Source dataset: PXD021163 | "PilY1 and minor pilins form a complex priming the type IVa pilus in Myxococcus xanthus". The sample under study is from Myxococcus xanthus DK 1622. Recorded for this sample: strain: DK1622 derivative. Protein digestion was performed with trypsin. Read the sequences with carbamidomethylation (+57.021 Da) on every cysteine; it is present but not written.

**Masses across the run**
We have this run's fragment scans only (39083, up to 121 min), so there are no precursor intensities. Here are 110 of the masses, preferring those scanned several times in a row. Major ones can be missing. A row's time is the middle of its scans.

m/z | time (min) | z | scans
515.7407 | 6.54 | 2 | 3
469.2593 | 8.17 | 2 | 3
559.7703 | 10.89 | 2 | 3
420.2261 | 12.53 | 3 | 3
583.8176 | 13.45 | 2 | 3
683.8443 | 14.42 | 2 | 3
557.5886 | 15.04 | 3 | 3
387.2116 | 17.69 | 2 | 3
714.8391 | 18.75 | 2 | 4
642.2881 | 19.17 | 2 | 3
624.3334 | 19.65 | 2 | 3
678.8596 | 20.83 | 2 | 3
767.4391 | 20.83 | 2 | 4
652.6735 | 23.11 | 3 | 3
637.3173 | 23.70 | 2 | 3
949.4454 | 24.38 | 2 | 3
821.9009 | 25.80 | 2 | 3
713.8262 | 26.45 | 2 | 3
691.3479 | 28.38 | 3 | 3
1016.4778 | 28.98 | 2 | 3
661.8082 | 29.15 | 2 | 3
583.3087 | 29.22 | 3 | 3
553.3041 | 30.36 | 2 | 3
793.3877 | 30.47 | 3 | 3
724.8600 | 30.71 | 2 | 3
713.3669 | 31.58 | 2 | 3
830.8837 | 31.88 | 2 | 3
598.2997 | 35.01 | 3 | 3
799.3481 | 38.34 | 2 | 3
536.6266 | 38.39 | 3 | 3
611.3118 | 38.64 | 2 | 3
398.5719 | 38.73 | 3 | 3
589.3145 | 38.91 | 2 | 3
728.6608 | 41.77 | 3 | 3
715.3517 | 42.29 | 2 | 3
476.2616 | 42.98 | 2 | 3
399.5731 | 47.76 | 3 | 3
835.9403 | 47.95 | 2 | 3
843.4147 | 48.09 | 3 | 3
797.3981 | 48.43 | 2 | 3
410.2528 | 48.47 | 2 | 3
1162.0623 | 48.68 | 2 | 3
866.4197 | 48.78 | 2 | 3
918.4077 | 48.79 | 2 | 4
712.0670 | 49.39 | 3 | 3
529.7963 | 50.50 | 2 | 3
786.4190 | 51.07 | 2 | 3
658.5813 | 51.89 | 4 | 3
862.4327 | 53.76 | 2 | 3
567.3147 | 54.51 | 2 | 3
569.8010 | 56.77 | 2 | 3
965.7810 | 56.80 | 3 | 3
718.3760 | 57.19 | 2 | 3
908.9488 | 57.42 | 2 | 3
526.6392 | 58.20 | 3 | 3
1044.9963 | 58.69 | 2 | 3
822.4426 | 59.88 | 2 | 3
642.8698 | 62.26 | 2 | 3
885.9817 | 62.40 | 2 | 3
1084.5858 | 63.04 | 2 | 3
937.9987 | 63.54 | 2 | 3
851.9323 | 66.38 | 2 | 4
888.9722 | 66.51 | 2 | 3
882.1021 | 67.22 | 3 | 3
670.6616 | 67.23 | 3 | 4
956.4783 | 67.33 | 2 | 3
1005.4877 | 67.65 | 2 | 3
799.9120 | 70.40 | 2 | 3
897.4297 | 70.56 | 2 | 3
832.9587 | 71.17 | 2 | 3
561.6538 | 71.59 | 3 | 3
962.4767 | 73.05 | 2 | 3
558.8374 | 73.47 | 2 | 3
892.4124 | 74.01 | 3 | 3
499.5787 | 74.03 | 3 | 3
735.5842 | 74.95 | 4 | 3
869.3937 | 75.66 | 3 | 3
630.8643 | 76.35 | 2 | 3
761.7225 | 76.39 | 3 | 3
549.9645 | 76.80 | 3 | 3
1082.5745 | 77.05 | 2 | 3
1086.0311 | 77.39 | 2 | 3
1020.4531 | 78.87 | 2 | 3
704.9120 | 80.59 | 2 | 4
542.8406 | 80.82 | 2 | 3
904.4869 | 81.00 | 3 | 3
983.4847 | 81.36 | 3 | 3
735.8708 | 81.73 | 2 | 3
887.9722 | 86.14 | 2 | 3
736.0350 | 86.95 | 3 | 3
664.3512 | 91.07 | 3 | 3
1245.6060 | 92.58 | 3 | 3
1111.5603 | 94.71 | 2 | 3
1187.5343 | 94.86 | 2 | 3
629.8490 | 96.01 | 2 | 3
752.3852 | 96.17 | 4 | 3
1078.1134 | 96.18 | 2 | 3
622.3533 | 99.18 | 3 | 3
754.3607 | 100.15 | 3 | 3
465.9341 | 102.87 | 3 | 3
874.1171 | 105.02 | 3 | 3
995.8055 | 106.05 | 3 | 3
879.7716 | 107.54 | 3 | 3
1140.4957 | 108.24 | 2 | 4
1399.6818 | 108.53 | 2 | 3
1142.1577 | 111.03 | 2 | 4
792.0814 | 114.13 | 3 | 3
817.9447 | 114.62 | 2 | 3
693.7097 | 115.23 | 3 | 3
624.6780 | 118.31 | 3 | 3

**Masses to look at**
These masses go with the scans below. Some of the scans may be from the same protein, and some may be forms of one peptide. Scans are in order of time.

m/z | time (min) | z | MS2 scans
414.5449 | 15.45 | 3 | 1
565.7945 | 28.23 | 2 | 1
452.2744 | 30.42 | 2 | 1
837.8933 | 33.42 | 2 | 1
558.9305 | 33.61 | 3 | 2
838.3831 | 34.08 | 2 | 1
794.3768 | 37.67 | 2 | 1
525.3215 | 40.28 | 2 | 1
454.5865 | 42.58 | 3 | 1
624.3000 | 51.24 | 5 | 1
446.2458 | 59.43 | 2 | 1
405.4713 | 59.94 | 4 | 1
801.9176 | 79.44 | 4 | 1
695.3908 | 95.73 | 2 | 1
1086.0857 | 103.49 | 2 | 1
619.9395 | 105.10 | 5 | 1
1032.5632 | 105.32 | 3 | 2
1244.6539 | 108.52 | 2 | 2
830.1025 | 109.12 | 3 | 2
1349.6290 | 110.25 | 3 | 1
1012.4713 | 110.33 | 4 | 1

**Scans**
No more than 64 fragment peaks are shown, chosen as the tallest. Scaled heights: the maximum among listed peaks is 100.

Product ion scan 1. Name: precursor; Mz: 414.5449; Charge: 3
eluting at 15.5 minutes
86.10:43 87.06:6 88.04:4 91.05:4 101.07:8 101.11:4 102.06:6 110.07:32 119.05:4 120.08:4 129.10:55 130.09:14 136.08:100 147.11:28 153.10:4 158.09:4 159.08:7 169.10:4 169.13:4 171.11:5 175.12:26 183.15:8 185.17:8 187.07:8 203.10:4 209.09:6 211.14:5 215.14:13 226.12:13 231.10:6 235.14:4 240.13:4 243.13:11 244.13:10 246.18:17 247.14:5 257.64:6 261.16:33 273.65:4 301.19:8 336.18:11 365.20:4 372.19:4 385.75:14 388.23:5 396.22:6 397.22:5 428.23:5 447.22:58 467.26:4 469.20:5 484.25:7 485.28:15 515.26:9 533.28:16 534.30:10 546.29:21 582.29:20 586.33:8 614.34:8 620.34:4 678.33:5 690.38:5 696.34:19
Assigned peaks: 87.06 is immonium N; 101.11 is a1; 102.06 is immonium E; 129.10 is y1-H2O; 130.09 is y1-NH3; 136.08 is immonium Y; 147.11 is y1; 159.08 is int(GE-CO); 187.07 is int(GE); 244.13 is y2-NH3; 261.16 is y2; 273.65 is y5 2+; 372.19 is y3-H2O; 428.23 is b4-H2O; 447.22 is y4; 515.26 is b5-H2O; 533.28 is b5; 546.29 is y5; 678.33 is b6-H2O; 696.34 is b6
Matches:
1. KMVSSYVGENK 99%
Source protein: 3-oxoacid CoA-transferase family, subunit A (MXAN_3790, Q1D5V1)

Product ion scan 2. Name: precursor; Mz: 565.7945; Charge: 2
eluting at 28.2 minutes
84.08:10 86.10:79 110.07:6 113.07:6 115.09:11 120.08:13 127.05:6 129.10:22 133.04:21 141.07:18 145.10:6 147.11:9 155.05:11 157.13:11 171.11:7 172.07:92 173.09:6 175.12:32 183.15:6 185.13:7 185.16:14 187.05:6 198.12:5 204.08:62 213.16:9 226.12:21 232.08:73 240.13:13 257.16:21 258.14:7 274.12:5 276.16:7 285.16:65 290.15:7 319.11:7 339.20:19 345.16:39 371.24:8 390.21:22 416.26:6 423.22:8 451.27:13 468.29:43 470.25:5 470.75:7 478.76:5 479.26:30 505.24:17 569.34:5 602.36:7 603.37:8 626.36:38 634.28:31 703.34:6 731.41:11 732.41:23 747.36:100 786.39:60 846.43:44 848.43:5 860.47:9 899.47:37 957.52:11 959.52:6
Assigned peaks: 86.10 is immonium L/I; 155.05 is b2-NH3; 172.07 is b2; 175.12 is y1; 185.16 is int(LV-CO); 213.16 is int(LV); 257.16 is a3; 285.16 is b3; 390.21 is y3; 505.24 is y4; 634.28 is y5; 747.36 is y6; 846.43 is y7; 959.52 is y8
Matches:
1. GNLVLEDQSR 99%
Source protein: Uncharacterized protein (MXAN_1626, Q1DBU5)
Probably co-isolated: CALCGTPPVR (2+), giving 232.08 is b2; 345.16 is b3; 371.24 is y3; 468.29 is y4; 569.34 is y5; 626.36 is y6; 786.39 is y7; 899.47 is y8

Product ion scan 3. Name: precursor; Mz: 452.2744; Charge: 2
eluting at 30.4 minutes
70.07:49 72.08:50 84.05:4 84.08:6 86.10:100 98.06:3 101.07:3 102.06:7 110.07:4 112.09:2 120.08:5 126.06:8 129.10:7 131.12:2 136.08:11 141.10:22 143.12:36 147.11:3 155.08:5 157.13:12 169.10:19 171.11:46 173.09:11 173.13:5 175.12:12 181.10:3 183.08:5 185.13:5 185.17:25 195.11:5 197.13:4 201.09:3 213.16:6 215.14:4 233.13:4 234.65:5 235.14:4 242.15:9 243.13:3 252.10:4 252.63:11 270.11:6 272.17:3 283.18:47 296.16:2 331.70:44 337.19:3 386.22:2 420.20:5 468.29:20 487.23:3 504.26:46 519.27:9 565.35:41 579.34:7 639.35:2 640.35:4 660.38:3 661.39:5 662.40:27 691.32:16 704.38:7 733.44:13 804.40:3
Assigned peaks: 70.07 is immonium P; 72.08 is immonium V; 112.09 is immonium R-NH3; 141.10 is int(AP-CO); 143.12 is a2; 169.10 is int(AP); 171.11 is b2; 175.12 is y1; 195.11 is int(PP); 197.13 is int(PV); 234.65 is y4 2+; 242.15 is b3; 272.17 is y2; 283.18 is y5 2+; 331.70 is y6 2+; 468.29 is y4; 565.35 is y5; 662.40 is y6; 733.44 is y7
Matches:
1. AVAPPPVPR 80%
2. other 20%

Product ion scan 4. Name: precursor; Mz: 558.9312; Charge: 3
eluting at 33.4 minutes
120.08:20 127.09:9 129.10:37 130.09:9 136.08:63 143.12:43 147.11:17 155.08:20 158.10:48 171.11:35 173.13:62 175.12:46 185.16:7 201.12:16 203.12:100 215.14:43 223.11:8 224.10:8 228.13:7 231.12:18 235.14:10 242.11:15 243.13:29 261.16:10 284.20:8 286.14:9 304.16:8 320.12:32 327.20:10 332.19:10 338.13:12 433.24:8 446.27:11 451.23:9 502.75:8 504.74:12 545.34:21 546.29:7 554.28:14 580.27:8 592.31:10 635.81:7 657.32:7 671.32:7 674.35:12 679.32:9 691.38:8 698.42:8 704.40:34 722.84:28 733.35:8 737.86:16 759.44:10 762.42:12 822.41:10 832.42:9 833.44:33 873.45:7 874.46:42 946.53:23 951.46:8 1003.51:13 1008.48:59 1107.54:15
Assigned peaks: 120.08 is immonium F; 136.08 is immonium Y; 175.12 is y1; 203.12 is a2; 231.12 is b2; 286.14 is int(VGE); 304.16 is y2; 320.12 is int(SSY-H2O); 338.13 is int(SSY); 451.23 is y3; 504.74 is y8 2+; 554.28 is y9 2+; 580.27 is y4; 635.81 is y10 2+; 679.32 is y11 2+; 722.84 is y12 2+; 822.41 is y6; 951.46 is y7; 1008.48 is y8; 1107.54 is y9
Matches:
1. MVSSYVGENKEFER 99%
Source protein: 3-oxoacid CoA-transferase family, subunit A (MXAN_3790, Q1D5V1)

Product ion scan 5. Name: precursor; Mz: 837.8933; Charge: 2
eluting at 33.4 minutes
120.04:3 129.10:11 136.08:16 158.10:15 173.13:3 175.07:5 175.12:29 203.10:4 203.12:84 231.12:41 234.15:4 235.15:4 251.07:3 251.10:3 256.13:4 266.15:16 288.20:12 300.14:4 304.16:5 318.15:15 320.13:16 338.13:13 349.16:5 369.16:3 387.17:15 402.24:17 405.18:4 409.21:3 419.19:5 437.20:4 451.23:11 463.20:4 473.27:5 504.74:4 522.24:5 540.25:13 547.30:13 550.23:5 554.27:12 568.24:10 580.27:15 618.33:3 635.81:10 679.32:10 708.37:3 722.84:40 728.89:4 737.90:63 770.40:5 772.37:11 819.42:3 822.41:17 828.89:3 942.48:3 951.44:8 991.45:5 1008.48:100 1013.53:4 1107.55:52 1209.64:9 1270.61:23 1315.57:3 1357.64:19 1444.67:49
The same neutral mass as scan 4, at another charge and at about the same time. Recurring here: scan 4's y6, y8, y8 2+, y9, y9 2+, y10 2+, y11 2+ and y12 2+.
Assigned peaks: 136.08 is immonium Y; 175.12 is y1; 203.12 is a2; 231.12 is b2; 251.10 is int(SY); 300.14 is b3-H2O; 304.16 is y2; 318.15 is b3; 320.13 is int(SSY-H2O); 338.13 is int(SSY); 387.17 is b4-H2O; 405.18 is b4; 437.20 is int(VSSY); 451.23 is y3; 504.74 is y8 2+; 540.25 is a5; 550.23 is b5-H2O; 554.27 is y9 2+; 568.24 is b5; 580.27 is y4; 635.81 is y10 2+; 679.32 is y11 2+; 708.37 is y5; 722.84 is y12 2+; 772.37 is y13 2+; 822.41 is y6; 828.89 is precursor-H2O 2+; 991.45 is y8-NH3; 1008.48 is y8; 1107.55 is y9; 1270.61 is y10; 1357.64 is y11; 1444.67 is y12
Matches:
1. MVSSYVGENKEFER 99%
Source protein: 3-oxoacid CoA-transferase family, subunit A (MXAN_3790, Q1D5V1)

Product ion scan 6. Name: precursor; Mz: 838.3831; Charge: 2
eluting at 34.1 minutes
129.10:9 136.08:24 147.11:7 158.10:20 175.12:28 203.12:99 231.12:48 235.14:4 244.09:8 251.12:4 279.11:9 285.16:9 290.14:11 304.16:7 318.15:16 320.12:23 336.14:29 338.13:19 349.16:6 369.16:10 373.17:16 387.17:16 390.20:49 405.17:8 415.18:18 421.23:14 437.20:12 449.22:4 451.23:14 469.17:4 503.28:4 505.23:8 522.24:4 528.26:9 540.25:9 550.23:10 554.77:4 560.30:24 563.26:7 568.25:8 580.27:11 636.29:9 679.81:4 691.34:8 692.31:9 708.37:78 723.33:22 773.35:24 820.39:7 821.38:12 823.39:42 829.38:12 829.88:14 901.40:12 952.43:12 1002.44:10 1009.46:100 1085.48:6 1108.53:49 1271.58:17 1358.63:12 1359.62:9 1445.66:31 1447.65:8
Against scan 5, the neutral mass is about 0.98 Da heavier. The peaks in common include that scan's b3, b4, b5, y1, y2, y3, y4 and y5. Shifted by that mass, divided by the ion's charge: that scan's y6 to 823.39, y8 to 1009.46, y8 2+ to 505.23, y9 to 1108.53, y9 2+ to 554.77.
Assigned peaks: 136.08 is immonium Y; 175.12 is y1; 203.12 is a2; 231.12 is b2; 304.16 is y2; 318.15 is b3; 320.12 is int(SSY-H2O); 338.13 is int(SSY); 373.17 is int(EN(deam)K); 387.17 is b4-H2O; 405.17 is b4; 437.20 is int(VSSY); 451.23 is y3; 505.23 is y8 2+; 540.25 is b10-NH3 2+; 550.23 is b5-H2O; 554.77 is y9 2+; 568.25 is b5; 580.27 is y4; 636.29 is y10 2+; 679.81 is y11 2+; 691.34 is y5-NH3; 708.37 is y5; 723.33 is y12 2+; 823.39 is y6; 829.38 is precursor-H2O 2+; 829.88 is precursor-NH3 2+; 952.43 is y7; 1009.46 is y8; 1108.53 is y9; 1271.58 is y10; 1358.63 is y11; 1445.66 is y12
Matches:
1. MVSSYVGEN(deam)KEFER 99%
Source protein: 3-oxoacid CoA-transferase family, subunit A (MXAN_3790, Q1D5V1)

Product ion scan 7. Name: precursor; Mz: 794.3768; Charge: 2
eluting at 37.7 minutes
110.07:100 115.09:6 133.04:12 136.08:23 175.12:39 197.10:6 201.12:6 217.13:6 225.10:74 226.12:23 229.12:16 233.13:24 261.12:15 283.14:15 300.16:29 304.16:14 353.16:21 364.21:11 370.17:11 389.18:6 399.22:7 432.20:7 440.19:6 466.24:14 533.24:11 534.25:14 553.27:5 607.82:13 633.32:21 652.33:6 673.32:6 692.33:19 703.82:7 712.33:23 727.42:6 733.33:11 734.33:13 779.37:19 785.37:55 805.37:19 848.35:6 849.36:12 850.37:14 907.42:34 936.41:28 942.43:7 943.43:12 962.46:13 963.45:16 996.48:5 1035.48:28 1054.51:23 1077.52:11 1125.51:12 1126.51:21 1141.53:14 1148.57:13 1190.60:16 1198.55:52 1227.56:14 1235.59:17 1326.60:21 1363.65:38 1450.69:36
Assigned peaks: 110.07 is immonium H; 175.12 is y1; 197.10 is a2; 201.12 is int(SL); 225.10 is b2; 304.16 is y2; 353.16 is b4; 440.19 is b5; 534.25 is y4; 553.27 is b6; 633.32 is y5; 673.32 is y13-H2O 2+; 785.37 is precursor-H2O 2+; 805.37 is y7; 936.41 is y8; 1035.48 is y9; 1054.51 is b11; 1148.57 is y10; 1235.59 is y11; 1363.65 is y13; 1450.69 is y14
Matches:
1. HSGASLVMGDVTEER 99%
Source protein: NAD+ kinase (MXAN_6541, Q1CY60)
Probably co-isolated: VEAVLDASTVNTGNAK (2+), giving 229.12 is b2; 300.16 is b3; 399.22 is b4; 1077.52 is y11; 1190.60 is y12

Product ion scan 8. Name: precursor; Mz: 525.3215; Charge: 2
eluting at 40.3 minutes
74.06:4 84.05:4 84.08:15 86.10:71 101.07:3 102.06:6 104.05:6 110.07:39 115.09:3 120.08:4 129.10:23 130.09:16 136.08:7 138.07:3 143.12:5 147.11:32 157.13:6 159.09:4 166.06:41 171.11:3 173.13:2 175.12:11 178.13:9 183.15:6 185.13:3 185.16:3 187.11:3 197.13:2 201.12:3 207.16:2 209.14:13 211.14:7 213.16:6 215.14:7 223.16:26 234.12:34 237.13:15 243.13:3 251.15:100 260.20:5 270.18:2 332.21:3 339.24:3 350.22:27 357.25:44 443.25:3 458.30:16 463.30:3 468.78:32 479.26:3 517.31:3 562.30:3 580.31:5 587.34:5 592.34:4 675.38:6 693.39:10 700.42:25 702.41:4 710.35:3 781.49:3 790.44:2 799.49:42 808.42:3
Assigned peaks: 74.06 is immonium T; 84.05 is immonium E-H2O; 84.08 is immonium K-NH3; 86.10 is immonium L/I; 102.06 is immonium E; 110.07 is immonium H; 129.10 is y1-H2O; 130.09 is y1-NH3; 147.11 is y1; 183.15 is int(PL-CO); 185.16 is int(VL-CO); 209.14 is int(HV-CO); 211.14 is int(PL); 213.16 is int(VL); 215.14 is int(LE-CO); 223.16 is a2; 237.13 is int(HV); 243.13 is int(LE); 251.15 is b2; 260.20 is y2; 332.21 is b3-H2O; 339.24 is y3-H2O; 350.22 is b3; 357.25 is y3; 443.25 is int(VLET); 458.30 is y4; 463.30 is b4; 468.78 is y8 2+; 479.26 is int(HVLE); 587.34 is y5; 592.34 is b5; 675.38 is b6-H2O; 693.39 is b6; 700.42 is y6; 790.44 is b7; 799.49 is y7
Matches:
1. LHVLETPLK 99%
Source protein: 3-oxoacid CoA-transferase family, subunit A (MXAN_3790, Q1D5V1)

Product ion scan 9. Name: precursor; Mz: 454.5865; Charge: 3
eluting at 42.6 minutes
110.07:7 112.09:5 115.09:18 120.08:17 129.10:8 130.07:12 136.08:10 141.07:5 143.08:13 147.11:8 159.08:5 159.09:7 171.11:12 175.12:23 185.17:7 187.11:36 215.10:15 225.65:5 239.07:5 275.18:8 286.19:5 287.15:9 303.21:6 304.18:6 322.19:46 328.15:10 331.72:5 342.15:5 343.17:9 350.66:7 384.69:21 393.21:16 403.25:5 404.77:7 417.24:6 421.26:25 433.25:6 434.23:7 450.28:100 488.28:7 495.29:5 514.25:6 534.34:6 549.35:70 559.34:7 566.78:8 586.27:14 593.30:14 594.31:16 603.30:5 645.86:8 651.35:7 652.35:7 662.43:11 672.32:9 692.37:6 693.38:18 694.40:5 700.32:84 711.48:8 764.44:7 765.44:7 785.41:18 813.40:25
Assigned peaks: 112.09 is immonium R-NH3; 120.08 is immonium F; 129.10 is y1-H2O; 147.11 is y1; 159.08 is a2; 159.09 is immonium W; 225.65 is y3 2+; 275.18 is y4 2+; 286.19 is y2-NH3; 303.21 is y2; 304.18 is int(FR); 331.72 is y5 2+; 342.15 is b6-NH3 2+; 343.17 is b3; 350.66 is b6 2+; 403.25 is int(VFR); 433.25 is y3-NH3; 450.28 is y3; 514.25 is int(RWGN); 549.35 is y4; 586.27 is b5; 645.86 is y10 2+; 662.43 is y5; 672.32 is a6; 700.32 is b6; 785.41 is a7; 813.40 is b7
Matches:
1. ADRWGNLVFRK 99%
Source protein: 3-oxoacid CoA-transferase family, subunit A (MXAN_3790, Q1D5V1)

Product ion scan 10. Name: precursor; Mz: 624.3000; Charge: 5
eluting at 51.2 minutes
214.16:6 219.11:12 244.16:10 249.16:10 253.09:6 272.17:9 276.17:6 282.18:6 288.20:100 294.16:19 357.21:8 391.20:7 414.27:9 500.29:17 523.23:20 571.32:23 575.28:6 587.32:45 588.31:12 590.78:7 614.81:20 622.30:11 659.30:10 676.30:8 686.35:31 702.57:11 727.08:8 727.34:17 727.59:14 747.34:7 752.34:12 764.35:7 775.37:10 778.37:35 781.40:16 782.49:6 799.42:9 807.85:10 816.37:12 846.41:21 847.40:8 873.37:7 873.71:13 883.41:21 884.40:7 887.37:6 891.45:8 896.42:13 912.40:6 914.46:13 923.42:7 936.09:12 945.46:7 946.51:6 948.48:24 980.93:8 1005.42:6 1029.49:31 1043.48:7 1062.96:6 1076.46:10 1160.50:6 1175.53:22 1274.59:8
Assigned peaks: 288.20 is y2; 294.16 is y5 2+; 391.20 is y7 2+; 587.32 is y5; 590.78 is y10 2+; 659.30 is y11 2+; 752.34 is y13 2+; 781.40 is y7; 807.85 is y14-NH3 2+; 816.37 is y14 2+; 896.42 is y8; 912.40 is y24 3+; 923.42 is y16 2+; 936.09 is y25 3+; 980.93 is y17 2+; 1029.49 is b19-NH3 2+; 1043.48 is y9
Matches:
1. IVVAADRFDAVDDVQADHHFN(deam)GHPSDIR 90%
Source protein: Uncharacterized protein (MXAN_1626, Q1DBU5)

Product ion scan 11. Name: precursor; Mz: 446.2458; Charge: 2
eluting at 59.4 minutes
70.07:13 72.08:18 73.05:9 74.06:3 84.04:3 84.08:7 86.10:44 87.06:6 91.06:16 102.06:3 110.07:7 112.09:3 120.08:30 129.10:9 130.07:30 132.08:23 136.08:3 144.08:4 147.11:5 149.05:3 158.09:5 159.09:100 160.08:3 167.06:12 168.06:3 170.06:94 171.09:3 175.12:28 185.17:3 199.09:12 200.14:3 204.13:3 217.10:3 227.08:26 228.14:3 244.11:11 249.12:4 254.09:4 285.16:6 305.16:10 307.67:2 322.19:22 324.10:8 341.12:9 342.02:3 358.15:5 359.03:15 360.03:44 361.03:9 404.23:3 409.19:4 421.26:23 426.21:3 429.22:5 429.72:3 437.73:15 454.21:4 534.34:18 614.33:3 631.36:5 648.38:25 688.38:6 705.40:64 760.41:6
Assigned peaks: 72.08 is immonium V; 86.10 is immonium L/I; 87.06 is immonium N; 112.09 is immonium R-NH3; 120.08 is immonium F; 158.09 is y1-NH3; 159.09 is immonium W; 175.12 is y1; 200.14 is int(NL-CO); 228.14 is int(NL); 244.11 is b2; 285.16 is int(GNL); 305.16 is y2-NH3; 322.19 is y2; 341.12 is b3-NH3; 358.15 is b3; 404.23 is y3-NH3; 421.26 is y3; 437.73 is precursor-NH3 2+; 454.21 is b4-NH3; 534.34 is y4; 648.38 is y5; 688.38 is y6-NH3; 705.40 is y6
Matches:
1. WGNLVFR 99%
Source protein: 3-oxoacid CoA-transferase family, subunit A (MXAN_3790, Q1D5V1)

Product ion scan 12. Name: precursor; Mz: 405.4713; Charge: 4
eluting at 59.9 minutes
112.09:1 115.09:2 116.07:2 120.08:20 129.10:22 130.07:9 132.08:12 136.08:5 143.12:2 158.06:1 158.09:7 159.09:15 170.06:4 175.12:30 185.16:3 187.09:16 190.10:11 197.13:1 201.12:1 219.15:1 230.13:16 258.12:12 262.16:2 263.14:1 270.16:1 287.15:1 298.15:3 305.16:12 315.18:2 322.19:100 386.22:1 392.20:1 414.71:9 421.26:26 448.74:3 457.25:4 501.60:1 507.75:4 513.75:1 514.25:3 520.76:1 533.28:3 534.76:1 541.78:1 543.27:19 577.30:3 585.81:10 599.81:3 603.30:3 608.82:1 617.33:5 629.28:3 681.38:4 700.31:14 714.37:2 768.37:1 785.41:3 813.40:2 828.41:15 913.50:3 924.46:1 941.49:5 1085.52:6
Relative to scan 11, this peptide measures about 727.38 Da heavier. The peaks in common include that scan's y1, y2 and y3. Moved by the same mass: that scan's b3 to 1085.52 (b9 here).
Assigned peaks: 112.09 is immonium R-NH3; 120.08 is immonium F; 158.09 is y1-NH3; 159.09 is immonium W; 175.12 is y1; 230.13 is a2; 258.12 is b2; 305.16 is y2-NH3; 315.18 is int(WK); 322.19 is y2; 386.22 is b3; 421.26 is y3; 457.25 is b4; 514.25 is int(RWGN); 534.76 is b9-NH3 2+; 543.27 is b9 2+; 599.81 is b10 2+; 608.82 is y10-NH3 2+; 617.33 is y10 2+; 681.38 is y11 2+; 714.37 is b12-NH3 2+; 1085.52 is b9
Matches:
1. AWKADRWGNLVFR 99%
Source protein: 3-oxoacid CoA-transferase family, subunit A (MXAN_3790, Q1D5V1)

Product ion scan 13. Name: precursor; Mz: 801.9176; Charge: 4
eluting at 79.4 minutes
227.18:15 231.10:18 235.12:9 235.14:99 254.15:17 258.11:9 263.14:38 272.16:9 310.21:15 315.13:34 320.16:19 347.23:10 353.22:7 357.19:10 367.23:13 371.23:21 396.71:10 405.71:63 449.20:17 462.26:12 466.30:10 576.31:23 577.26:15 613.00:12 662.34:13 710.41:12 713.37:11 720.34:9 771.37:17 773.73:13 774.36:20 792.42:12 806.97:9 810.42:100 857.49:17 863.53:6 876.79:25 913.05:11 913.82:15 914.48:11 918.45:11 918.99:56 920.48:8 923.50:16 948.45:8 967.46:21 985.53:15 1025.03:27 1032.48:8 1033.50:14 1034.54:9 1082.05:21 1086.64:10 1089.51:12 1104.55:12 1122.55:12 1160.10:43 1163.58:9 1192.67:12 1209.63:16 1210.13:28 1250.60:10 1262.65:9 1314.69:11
Assigned peaks: 227.18 is int(LL); 235.12 is int(PH); 235.14 is a2; 258.11 is int(EQ); 263.14 is b2; 310.21 is int(PLV); 315.13 is int(GEQ); 320.16 is b3; 357.19 is y7 2+; 367.23 is int(PLVG); 396.71 is y8-H2O 2+; 405.71 is y8 2+; 449.20 is b4; 462.26 is y9 2+; 466.30 is int(PLVGV); 576.31 is y6; 577.26 is b5; 613.00 is y17 3+; 713.37 is y7; 773.73 is y22 3+; 810.42 is y8; 876.79 is y25 3+; 918.99 is y17 2+; 923.50 is y9; 1025.03 is y19 2+; 1082.05 is y20 2+; 1160.10 is y22 2+; 1192.67 is y12; 1209.63 is y23 2+; 1210.13 is y23 2+ isotope; 1314.69 is y25 2+
Matches:
1. YVGEQPLVGVNPDPERFDGVLLPHSVSGAR 90%
Source protein: NAD+ kinase (MXAN_6541, Q1CY60)

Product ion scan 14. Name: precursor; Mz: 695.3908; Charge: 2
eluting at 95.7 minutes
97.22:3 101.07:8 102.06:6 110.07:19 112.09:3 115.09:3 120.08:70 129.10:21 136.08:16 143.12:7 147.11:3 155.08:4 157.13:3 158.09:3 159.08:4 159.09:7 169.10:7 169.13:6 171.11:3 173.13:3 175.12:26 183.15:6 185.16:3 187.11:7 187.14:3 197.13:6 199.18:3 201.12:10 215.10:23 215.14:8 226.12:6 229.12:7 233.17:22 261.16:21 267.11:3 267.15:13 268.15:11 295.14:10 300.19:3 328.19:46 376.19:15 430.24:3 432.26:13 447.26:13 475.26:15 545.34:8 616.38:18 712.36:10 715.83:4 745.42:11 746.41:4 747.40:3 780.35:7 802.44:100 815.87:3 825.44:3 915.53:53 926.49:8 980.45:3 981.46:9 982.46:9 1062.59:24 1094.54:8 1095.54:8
Assigned peaks: 102.06 is immonium E; 112.09 is immonium R-NH3; 120.08 is immonium F; 143.12 is int(IG-CO); 158.09 is y1-NH3; 171.11 is int(IG); 173.13 is int(LS-CO); 175.12 is y1; 187.11 is a2; 201.12 is int(LS); 215.10 is b2; 229.12 is int(DL); 233.17 is int(LF-CO); 261.16 is int(LF); 300.19 is a3; 328.19 is b3; 376.19 is int(DLF); 432.26 is y4; 447.26 is a4; 475.26 is b4; 545.34 is y5; 616.38 is y6; 745.42 is y7; 802.44 is y8; 915.53 is y9; 1062.59 is y10
Matches:
1. VDLFIGEALGLSR 99%
Source protein: Pseudouridine synthase (MXAN_2548, Q1D9A6)

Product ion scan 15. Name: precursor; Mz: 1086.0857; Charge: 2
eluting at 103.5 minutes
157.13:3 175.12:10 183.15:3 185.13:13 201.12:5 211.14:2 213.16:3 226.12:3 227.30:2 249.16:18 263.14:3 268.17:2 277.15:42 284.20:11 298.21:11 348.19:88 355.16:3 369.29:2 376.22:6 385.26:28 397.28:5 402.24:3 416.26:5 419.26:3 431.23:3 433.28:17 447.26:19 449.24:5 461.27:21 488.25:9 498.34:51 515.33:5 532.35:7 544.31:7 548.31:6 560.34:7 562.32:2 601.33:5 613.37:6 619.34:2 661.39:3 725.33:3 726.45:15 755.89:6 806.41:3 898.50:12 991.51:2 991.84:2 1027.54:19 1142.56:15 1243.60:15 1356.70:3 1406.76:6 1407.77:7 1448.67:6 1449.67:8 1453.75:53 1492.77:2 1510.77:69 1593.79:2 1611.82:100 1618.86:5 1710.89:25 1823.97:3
Assigned peaks: 157.13 is int(LA-CO); 175.12 is y1; 183.15 is int(PL-CO); 185.13 is int(LA); 201.12 is int(VT); 211.14 is int(PL); 213.16 is int(LV); 249.16 is a2; 268.17 is int(GPL); 277.15 is b2; 284.20 is int(ALV); 298.21 is int(LAL); 348.19 is b3; 385.26 is y3; 397.28 is int(LALV); 433.28 is a4; 461.27 is b4; 498.34 is y4; 532.35 is a5; 560.34 is b5; 613.37 is y5; 661.39 is b6; 726.45 is y6; 755.89 is y14 2+; 806.41 is y15 2+; 898.50 is y8; 1027.54 is y9; 1142.56 is y10; 1356.70 is y12; 1453.75 is y13; 1492.77 is y14-H2O; 1510.77 is y14; 1611.82 is y15; 1710.89 is y16; 1823.97 is y17
Matches:
1. YLALVTGPLTDEGDIDLPLR 99%
Source protein: Pseudouridine synthase (MXAN_2548, Q1D9A6)

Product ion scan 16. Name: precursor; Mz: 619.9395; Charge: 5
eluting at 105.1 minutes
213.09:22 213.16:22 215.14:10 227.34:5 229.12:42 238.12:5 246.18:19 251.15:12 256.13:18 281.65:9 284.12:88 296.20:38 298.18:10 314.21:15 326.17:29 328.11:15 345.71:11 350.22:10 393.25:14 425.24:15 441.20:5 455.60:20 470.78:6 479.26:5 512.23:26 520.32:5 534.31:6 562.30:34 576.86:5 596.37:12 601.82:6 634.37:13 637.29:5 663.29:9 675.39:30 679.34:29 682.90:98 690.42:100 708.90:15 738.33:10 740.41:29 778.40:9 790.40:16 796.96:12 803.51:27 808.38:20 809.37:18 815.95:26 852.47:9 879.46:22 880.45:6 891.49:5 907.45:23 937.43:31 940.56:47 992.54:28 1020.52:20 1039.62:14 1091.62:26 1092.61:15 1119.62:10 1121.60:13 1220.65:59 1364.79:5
Assigned peaks: 213.09 is int(DP); 213.16 is int(IV); 215.14 is int(TI); 229.12 is int(VE); 246.18 is y2; 251.15 is int(HI); 284.12 is int(EPG); 296.20 is b3-H2O; 298.18 is int(IPS); 314.21 is b3; 326.17 is int(VEP); 328.11 is int(DPD); 345.71 is y6 2+; 350.22 is int(HIV); 393.25 is y3; 425.24 is int(PDLV); 441.20 is int(LDPD); 455.60 is y12 3+; 470.78 is y8 2+; 479.26 is int(EHIV); 512.23 is int(PGELD); 520.32 is y9 2+; 562.30 is int(PDLVH); 576.86 is y10 2+; 601.82 is b11-H2O 2+; 634.37 is y11 2+; 675.39 is int(PDLVHI); 682.90 is y12 2+; 690.42 is y6; 740.41 is y13 2+; 796.96 is y14 2+; 803.51 is y7; 852.47 is y15-H2O 2+; 879.46 is b8; 940.56 is y8; 992.54 is b9; 1039.62 is y9; 1220.65 is b11; 1364.79 is y12
Matches:
1. VTIVEAEHIVEPGELDPDLVHIPSIFVK 99%
Source protein: 3-oxoacid CoA-transferase family, subunit A (MXAN_3790, Q1D5V1)

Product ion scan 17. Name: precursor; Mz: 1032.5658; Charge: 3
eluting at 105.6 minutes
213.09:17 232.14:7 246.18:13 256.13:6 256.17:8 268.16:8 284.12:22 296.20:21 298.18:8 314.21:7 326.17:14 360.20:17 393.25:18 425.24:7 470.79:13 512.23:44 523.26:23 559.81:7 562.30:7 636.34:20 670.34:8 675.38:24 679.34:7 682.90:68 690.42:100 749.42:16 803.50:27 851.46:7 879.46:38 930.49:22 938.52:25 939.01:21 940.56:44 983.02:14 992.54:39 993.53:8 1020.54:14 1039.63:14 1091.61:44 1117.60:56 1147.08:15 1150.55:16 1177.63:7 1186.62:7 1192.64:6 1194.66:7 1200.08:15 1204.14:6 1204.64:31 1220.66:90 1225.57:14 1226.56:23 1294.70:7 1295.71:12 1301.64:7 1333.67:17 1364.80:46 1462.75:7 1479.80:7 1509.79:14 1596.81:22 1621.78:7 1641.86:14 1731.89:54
Same neutral mass as scan 16, at another charge and at about the same time. The peaks in common include that scan's y3, y6, y7, y8, y8 2+, y9, y12 and y12 2+.
Assigned peaks: 213.09 is int(DP); 246.18 is y2; 284.12 is int(EPG); 296.20 is b3-H2O; 298.18 is int(IPS); 314.21 is b3; 326.17 is int(VEP); 393.25 is y3; 425.24 is int(PDLV); 470.79 is y8 2+; 512.23 is int(PGELD); 562.30 is int(PDLVH); 675.38 is int(PDLVHI); 682.90 is y12 2+; 690.42 is y6; 803.50 is y7; 851.46 is a8; 879.46 is b8; 938.52 is y17 2+; 940.56 is y8; 992.54 is b9; 1039.63 is y9; 1091.61 is b10; 1147.08 is b21 2+; 1177.63 is y21 2+; 1220.66 is b11; 1333.67 is y24-NH3 2+; 1364.80 is y12; 1479.80 is y13; 1731.89 is b16
Matches:
1. VTIVEAEHIVEPGELDPDLVHIPSIFVK 99%
Source protein: 3-oxoacid CoA-transferase family, subunit A (MXAN_3790, Q1D5V1)

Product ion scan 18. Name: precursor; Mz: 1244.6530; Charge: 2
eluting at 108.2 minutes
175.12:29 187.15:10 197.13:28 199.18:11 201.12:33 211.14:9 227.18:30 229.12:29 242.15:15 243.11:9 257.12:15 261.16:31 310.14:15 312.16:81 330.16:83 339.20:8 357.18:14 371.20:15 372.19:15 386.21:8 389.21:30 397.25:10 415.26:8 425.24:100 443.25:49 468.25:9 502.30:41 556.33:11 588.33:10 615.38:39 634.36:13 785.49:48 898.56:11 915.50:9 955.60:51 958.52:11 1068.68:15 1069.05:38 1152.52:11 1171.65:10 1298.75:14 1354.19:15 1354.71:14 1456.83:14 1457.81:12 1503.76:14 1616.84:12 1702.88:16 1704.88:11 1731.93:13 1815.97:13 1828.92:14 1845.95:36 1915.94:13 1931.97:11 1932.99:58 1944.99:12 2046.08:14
Assigned peaks: 199.18 is int(II-CO); 201.12 is a2; 227.18 is int(II); 229.12 is b2; 242.15 is int(LQ); 243.11 is int(QN); 261.16 is y2; 312.16 is b3-H2O; 330.16 is b3; 371.20 is y3-H2O; 372.19 is y3-NH3; 389.21 is y3; 415.26 is a4; 425.24 is b4-H2O; 443.25 is b4; 502.30 is y4; 556.33 is b5; 615.38 is y5; 785.49 is y7; 898.56 is y8; 955.60 is y9; 1068.68 is y10; 1298.75 is y12; 1456.83 is y14; 1616.84 is y15; 1731.93 is y16; 1828.92 is y17-NH3; 1845.95 is y17; 1915.94 is y18-NH3; 1932.99 is y18; 2046.08 is y19
Matches:
1. DLTIISNN(deam)CGTTELGLGILLQNK 70%
2. DLTIISN(deam)NCGTTELGLGILLQNK 25%
Source protein: 3-oxoacid CoA-transferase family, subunit A (MXAN_3790, Q1D5V1)

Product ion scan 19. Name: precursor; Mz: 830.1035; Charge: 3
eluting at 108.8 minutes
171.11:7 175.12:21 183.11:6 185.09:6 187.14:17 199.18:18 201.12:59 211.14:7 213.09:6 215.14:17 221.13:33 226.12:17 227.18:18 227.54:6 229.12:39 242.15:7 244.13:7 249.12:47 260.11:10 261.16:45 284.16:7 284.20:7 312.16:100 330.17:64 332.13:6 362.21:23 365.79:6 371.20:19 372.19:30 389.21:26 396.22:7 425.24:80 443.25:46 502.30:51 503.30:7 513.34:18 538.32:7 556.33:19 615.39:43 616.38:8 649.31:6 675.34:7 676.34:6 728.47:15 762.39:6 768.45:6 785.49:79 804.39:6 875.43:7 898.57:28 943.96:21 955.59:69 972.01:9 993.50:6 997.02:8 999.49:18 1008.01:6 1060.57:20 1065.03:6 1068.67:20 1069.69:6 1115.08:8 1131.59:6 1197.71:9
Assigned peaks: 171.11 is int(LG); 187.14 is int(LT-CO); 199.18 is int(II-CO); 201.12 is a2; 215.14 is int(LT); 227.18 is int(II); 229.12 is b2; 242.15 is int(LQ); 244.13 is y2-NH3; 261.16 is y2; 284.20 is int(LGL); 312.16 is b3-H2O; 330.17 is b3; 371.20 is y3-H2O; 372.19 is y3-NH3; 389.21 is y3; 425.24 is b4-H2O; 443.25 is b4; 502.30 is y4; 538.32 is b5-H2O; 556.33 is b5; 615.39 is y5; 728.47 is y6; 768.45 is y7-NH3; 785.49 is y7; 898.57 is y8; 955.59 is y9; 1068.67 is y10; 1197.71 is y11
Matches:
1. DLTIISN(deam)NCGTTELGLGILLQNK 45%
2. DLTIISNN(deam)CGTTELGLGILLQNK 40%
3. other 15%
Source protein: 3-oxoacid CoA-transferase family, subunit A (MXAN_3790, Q1D5V1)

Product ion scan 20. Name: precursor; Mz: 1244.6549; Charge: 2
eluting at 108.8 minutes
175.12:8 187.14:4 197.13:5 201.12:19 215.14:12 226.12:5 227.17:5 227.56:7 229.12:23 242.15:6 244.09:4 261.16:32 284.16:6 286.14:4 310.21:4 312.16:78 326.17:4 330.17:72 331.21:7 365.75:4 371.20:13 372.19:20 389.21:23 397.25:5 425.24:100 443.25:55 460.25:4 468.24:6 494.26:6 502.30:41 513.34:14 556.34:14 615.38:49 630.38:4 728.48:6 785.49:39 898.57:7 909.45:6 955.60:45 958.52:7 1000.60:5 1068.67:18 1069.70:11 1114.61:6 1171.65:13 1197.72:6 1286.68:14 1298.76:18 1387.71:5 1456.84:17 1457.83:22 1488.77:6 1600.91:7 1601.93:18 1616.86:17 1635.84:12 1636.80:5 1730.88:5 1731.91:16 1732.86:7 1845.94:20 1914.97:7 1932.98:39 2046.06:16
Assigned peaks: 187.14 is int(LT-CO); 197.13 is int(LT-H2O); 201.12 is a2; 215.14 is int(LT); 227.17 is int(II); 229.12 is b2; 242.15 is int(LQ); 261.16 is y2; 312.16 is b3-H2O; 330.17 is b3; 371.20 is y3-H2O; 372.19 is y3-NH3; 389.21 is y3; 425.24 is b4-H2O; 443.25 is b4; 502.30 is y4; 556.34 is b5; 615.38 is y5; 785.49 is y7; 898.57 is y8; 955.60 is y9; 1068.67 is y10; 1197.72 is y11; 1298.76 is y12; 1456.84 is y14; 1616.86 is y15; 1731.91 is y16; 1845.94 is y17; 1914.97 is y18-H2O; 1932.98 is y18; 2046.06 is y19
Matches:
1. DLTIISNN(deam)CGTTELGLGILLQNK 65%
2. DLTIISN(deam)NCGTTELGLGILLQNK 35%
Source protein: 3-oxoacid CoA-transferase family, subunit A (MXAN_3790, Q1D5V1)

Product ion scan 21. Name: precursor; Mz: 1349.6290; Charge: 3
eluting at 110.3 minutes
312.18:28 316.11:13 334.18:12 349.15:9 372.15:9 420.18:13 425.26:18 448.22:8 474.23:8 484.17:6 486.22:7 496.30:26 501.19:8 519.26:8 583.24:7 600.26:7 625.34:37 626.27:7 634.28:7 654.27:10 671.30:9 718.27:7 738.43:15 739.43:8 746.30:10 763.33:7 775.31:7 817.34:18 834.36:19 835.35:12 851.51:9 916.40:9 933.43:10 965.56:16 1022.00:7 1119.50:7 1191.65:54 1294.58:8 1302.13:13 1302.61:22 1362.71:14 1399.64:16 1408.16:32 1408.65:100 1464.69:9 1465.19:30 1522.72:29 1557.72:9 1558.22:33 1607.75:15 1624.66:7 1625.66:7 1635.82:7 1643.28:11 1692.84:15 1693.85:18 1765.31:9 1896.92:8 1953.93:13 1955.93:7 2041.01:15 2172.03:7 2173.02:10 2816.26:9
Assigned peaks: 312.18 is y2; 316.11 is int(ADE); 334.18 is b3; 349.15 is int(YAN); 372.15 is int(ANAD); 420.18 is int(YANA); 425.26 is y3; 448.22 is b4; 496.30 is y4; 519.26 is b5; 625.34 is y5; 634.28 is b6; 738.43 is y6; 746.30 is b7-NH3; 763.33 is b7; 817.34 is b8-NH3; 834.36 is b8; 851.51 is y7; 916.40 is b9-NH3; 933.43 is b9; 965.56 is y8; 1119.50 is b11; 1191.65 is y10; 1302.13 is y24 2+; 1362.71 is y12; 1399.64 is y26-NH3 2+; 1408.16 is y26 2+; 1408.65 is y26 2+ isotope; 1464.69 is y27 2+; 1465.19 is y27 2+ isotope; 1522.72 is y13; 1557.72 is y29 2+; 1558.22 is y29 2+ isotope; 1635.82 is y14; 1692.84 is y15; 1693.85 is y15 isotope; 1896.92 is y17; 1953.93 is y18; 2041.01 is y19; 2172.03 is y20; 2173.02 is y20 isotope
Matches:
1. VYANADEAVADIPDGCTLMSGGFGLCGNPENLIEALHR 99%
Source protein: 3-oxoacid CoA-transferase family, subunit A (MXAN_3790, Q1D5V1)

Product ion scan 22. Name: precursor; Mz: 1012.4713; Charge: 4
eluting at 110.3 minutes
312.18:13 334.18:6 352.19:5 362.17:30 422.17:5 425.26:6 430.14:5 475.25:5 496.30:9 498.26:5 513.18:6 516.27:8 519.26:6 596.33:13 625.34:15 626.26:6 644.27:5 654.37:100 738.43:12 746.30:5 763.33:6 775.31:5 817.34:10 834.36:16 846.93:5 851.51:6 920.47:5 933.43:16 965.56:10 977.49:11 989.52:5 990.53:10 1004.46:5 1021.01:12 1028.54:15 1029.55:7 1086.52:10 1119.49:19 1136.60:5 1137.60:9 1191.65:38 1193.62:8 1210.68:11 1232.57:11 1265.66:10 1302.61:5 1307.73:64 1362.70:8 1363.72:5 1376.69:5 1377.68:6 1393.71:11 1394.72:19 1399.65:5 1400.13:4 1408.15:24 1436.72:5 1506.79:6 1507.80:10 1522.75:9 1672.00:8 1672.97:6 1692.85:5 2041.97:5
The same neutral mass as scan 21, at another charge and at about the same time. Recurring here: that scan's y5, y6, y7, y8, y10, y13, y15 and y26 2+.
Assigned peaks: 312.18 is y2; 334.18 is b3; 425.26 is y3; 430.14 is int(PDGC); 496.30 is y4; 519.26 is b5; 596.33 is y10 2+; 625.34 is y5; 644.27 is int(PDGCTL); 738.43 is y6; 746.30 is b7-NH3; 763.33 is b7; 817.34 is b8-NH3; 834.36 is b8; 846.93 is y15 2+; 851.51 is y7; 920.47 is y16 2+; 933.43 is b9; 965.56 is y8; 977.49 is y18 2+; 1004.46 is b10; 1021.01 is y19 2+; 1086.52 is y20 2+; 1119.49 is b11; 1191.65 is y10; 1232.57 is b12; 1399.65 is y26-NH3 2+; 1408.15 is y26 2+; 1522.75 is y13; 1692.85 is y15
Matches:
1. VYANADEAVADIPDGCTLMSGGFGLCGNPENLIEALHR 99%
Source protein: 3-oxoacid CoA-transferase family, subunit A (MXAN_3790, Q1D5V1)

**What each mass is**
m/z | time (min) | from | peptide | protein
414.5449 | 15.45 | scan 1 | KMVSSYVGENK | 3-oxoacid CoA-transferase family, subunit A (Q1D5V1)
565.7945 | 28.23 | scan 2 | GNLVLEDQSR | Uncharacterized protein (Q1DBU5)
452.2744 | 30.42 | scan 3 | AVAPPPVPR (uncertain) | -
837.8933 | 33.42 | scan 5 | MVSSYVGENKEFER | 3-oxoacid CoA-transferase family, subunit A (Q1D5V1)
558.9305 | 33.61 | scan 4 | MVSSYVGENKEFER | 3-oxoacid CoA-transferase family, subunit A (Q1D5V1)
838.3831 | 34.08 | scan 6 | MVSSYVGEN(deam)KEFER | 3-oxoacid CoA-transferase family, subunit A (Q1D5V1)
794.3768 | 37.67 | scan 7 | HSGASLVMGDVTEER | NAD+ kinase (Q1CY60)
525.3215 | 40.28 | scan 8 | LHVLETPLK | 3-oxoacid CoA-transferase family, subunit A (Q1D5V1)
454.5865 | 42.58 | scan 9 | ADRWGNLVFRK | 3-oxoacid CoA-transferase family, subunit A (Q1D5V1)
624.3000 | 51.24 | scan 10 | IVVAADRFDAVDDVQADHHFN(deam)GHPSDIR | Uncharacterized protein (Q1DBU5)
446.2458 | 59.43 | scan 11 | WGNLVFR | 3-oxoacid CoA-transferase family, subunit A (Q1D5V1)
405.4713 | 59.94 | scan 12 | AWKADRWGNLVFR | 3-oxoacid CoA-transferase family, subunit A (Q1D5V1)
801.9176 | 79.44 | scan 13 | YVGEQPLVGVNPDPERFDGVLLPHSVSGAR | NAD+ kinase (Q1CY60)
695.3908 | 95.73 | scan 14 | VDLFIGEALGLSR | Pseudouridine synthase (Q1D9A6)
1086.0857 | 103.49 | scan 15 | YLALVTGPLTDEGDIDLPLR | Pseudouridine synthase (Q1D9A6)
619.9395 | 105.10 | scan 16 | VTIVEAEHIVEPGELDPDLVHIPSIFVK | 3-oxoacid CoA-transferase family, subunit A (Q1D5V1)
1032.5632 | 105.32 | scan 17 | VTIVEAEHIVEPGELDPDLVHIPSIFVK | 3-oxoacid CoA-transferase family, subunit A (Q1D5V1)
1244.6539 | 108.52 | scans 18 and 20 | DLTIISNN(deam)CGTTELGLGILLQNK (site uncertain) | 3-oxoacid CoA-transferase family, subunit A (Q1D5V1)
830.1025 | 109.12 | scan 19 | DLTIISN(deam)NCGTTELGLGILLQNK (uncertain) | 3-oxoacid CoA-transferase family, subunit A (Q1D5V1)
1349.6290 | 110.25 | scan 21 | VYANADEAVADIPDGCTLMSGGFGLCGNPENLIEALHR | 3-oxoacid CoA-transferase family, subunit A (Q1D5V1)
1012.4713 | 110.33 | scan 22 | VYANADEAVADIPDGCTLMSGGFGLCGNPENLIEALHR | 3-oxoacid CoA-transferase family, subunit A (Q1D5V1)

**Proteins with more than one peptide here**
- Scans 1, 4, 5, 6, 8, 9, 11, 12, 16, 17, 18, 19, 20, 21 and 22: 9 peptides of 3-oxoacid CoA-transferase family, subunit A (MXAN_3790, Q1D5V1). These scans cover residues 4-41, 46-68, 72-86, 140-148, 156-169 and 184-211 of its 232 residues.
- Scans 2 and 10: 2 peptides of Uncharacterized protein (MXAN_1626, Q1DBU5). These scans cover residues 62-71 and 141-168 of its 203 residues.
- Scans 7 and 13: 2 peptides of NAD+ kinase (MXAN_6541, Q1CY60). These scans cover residues 99-128 and 246-260 of its 306 residues.
- Scans 14 and 15: 2 peptides of Pseudouridine synthase (MXAN_2548, Q1D9A6). These scans cover residues 20-32 and 173-192 of its 316 residues.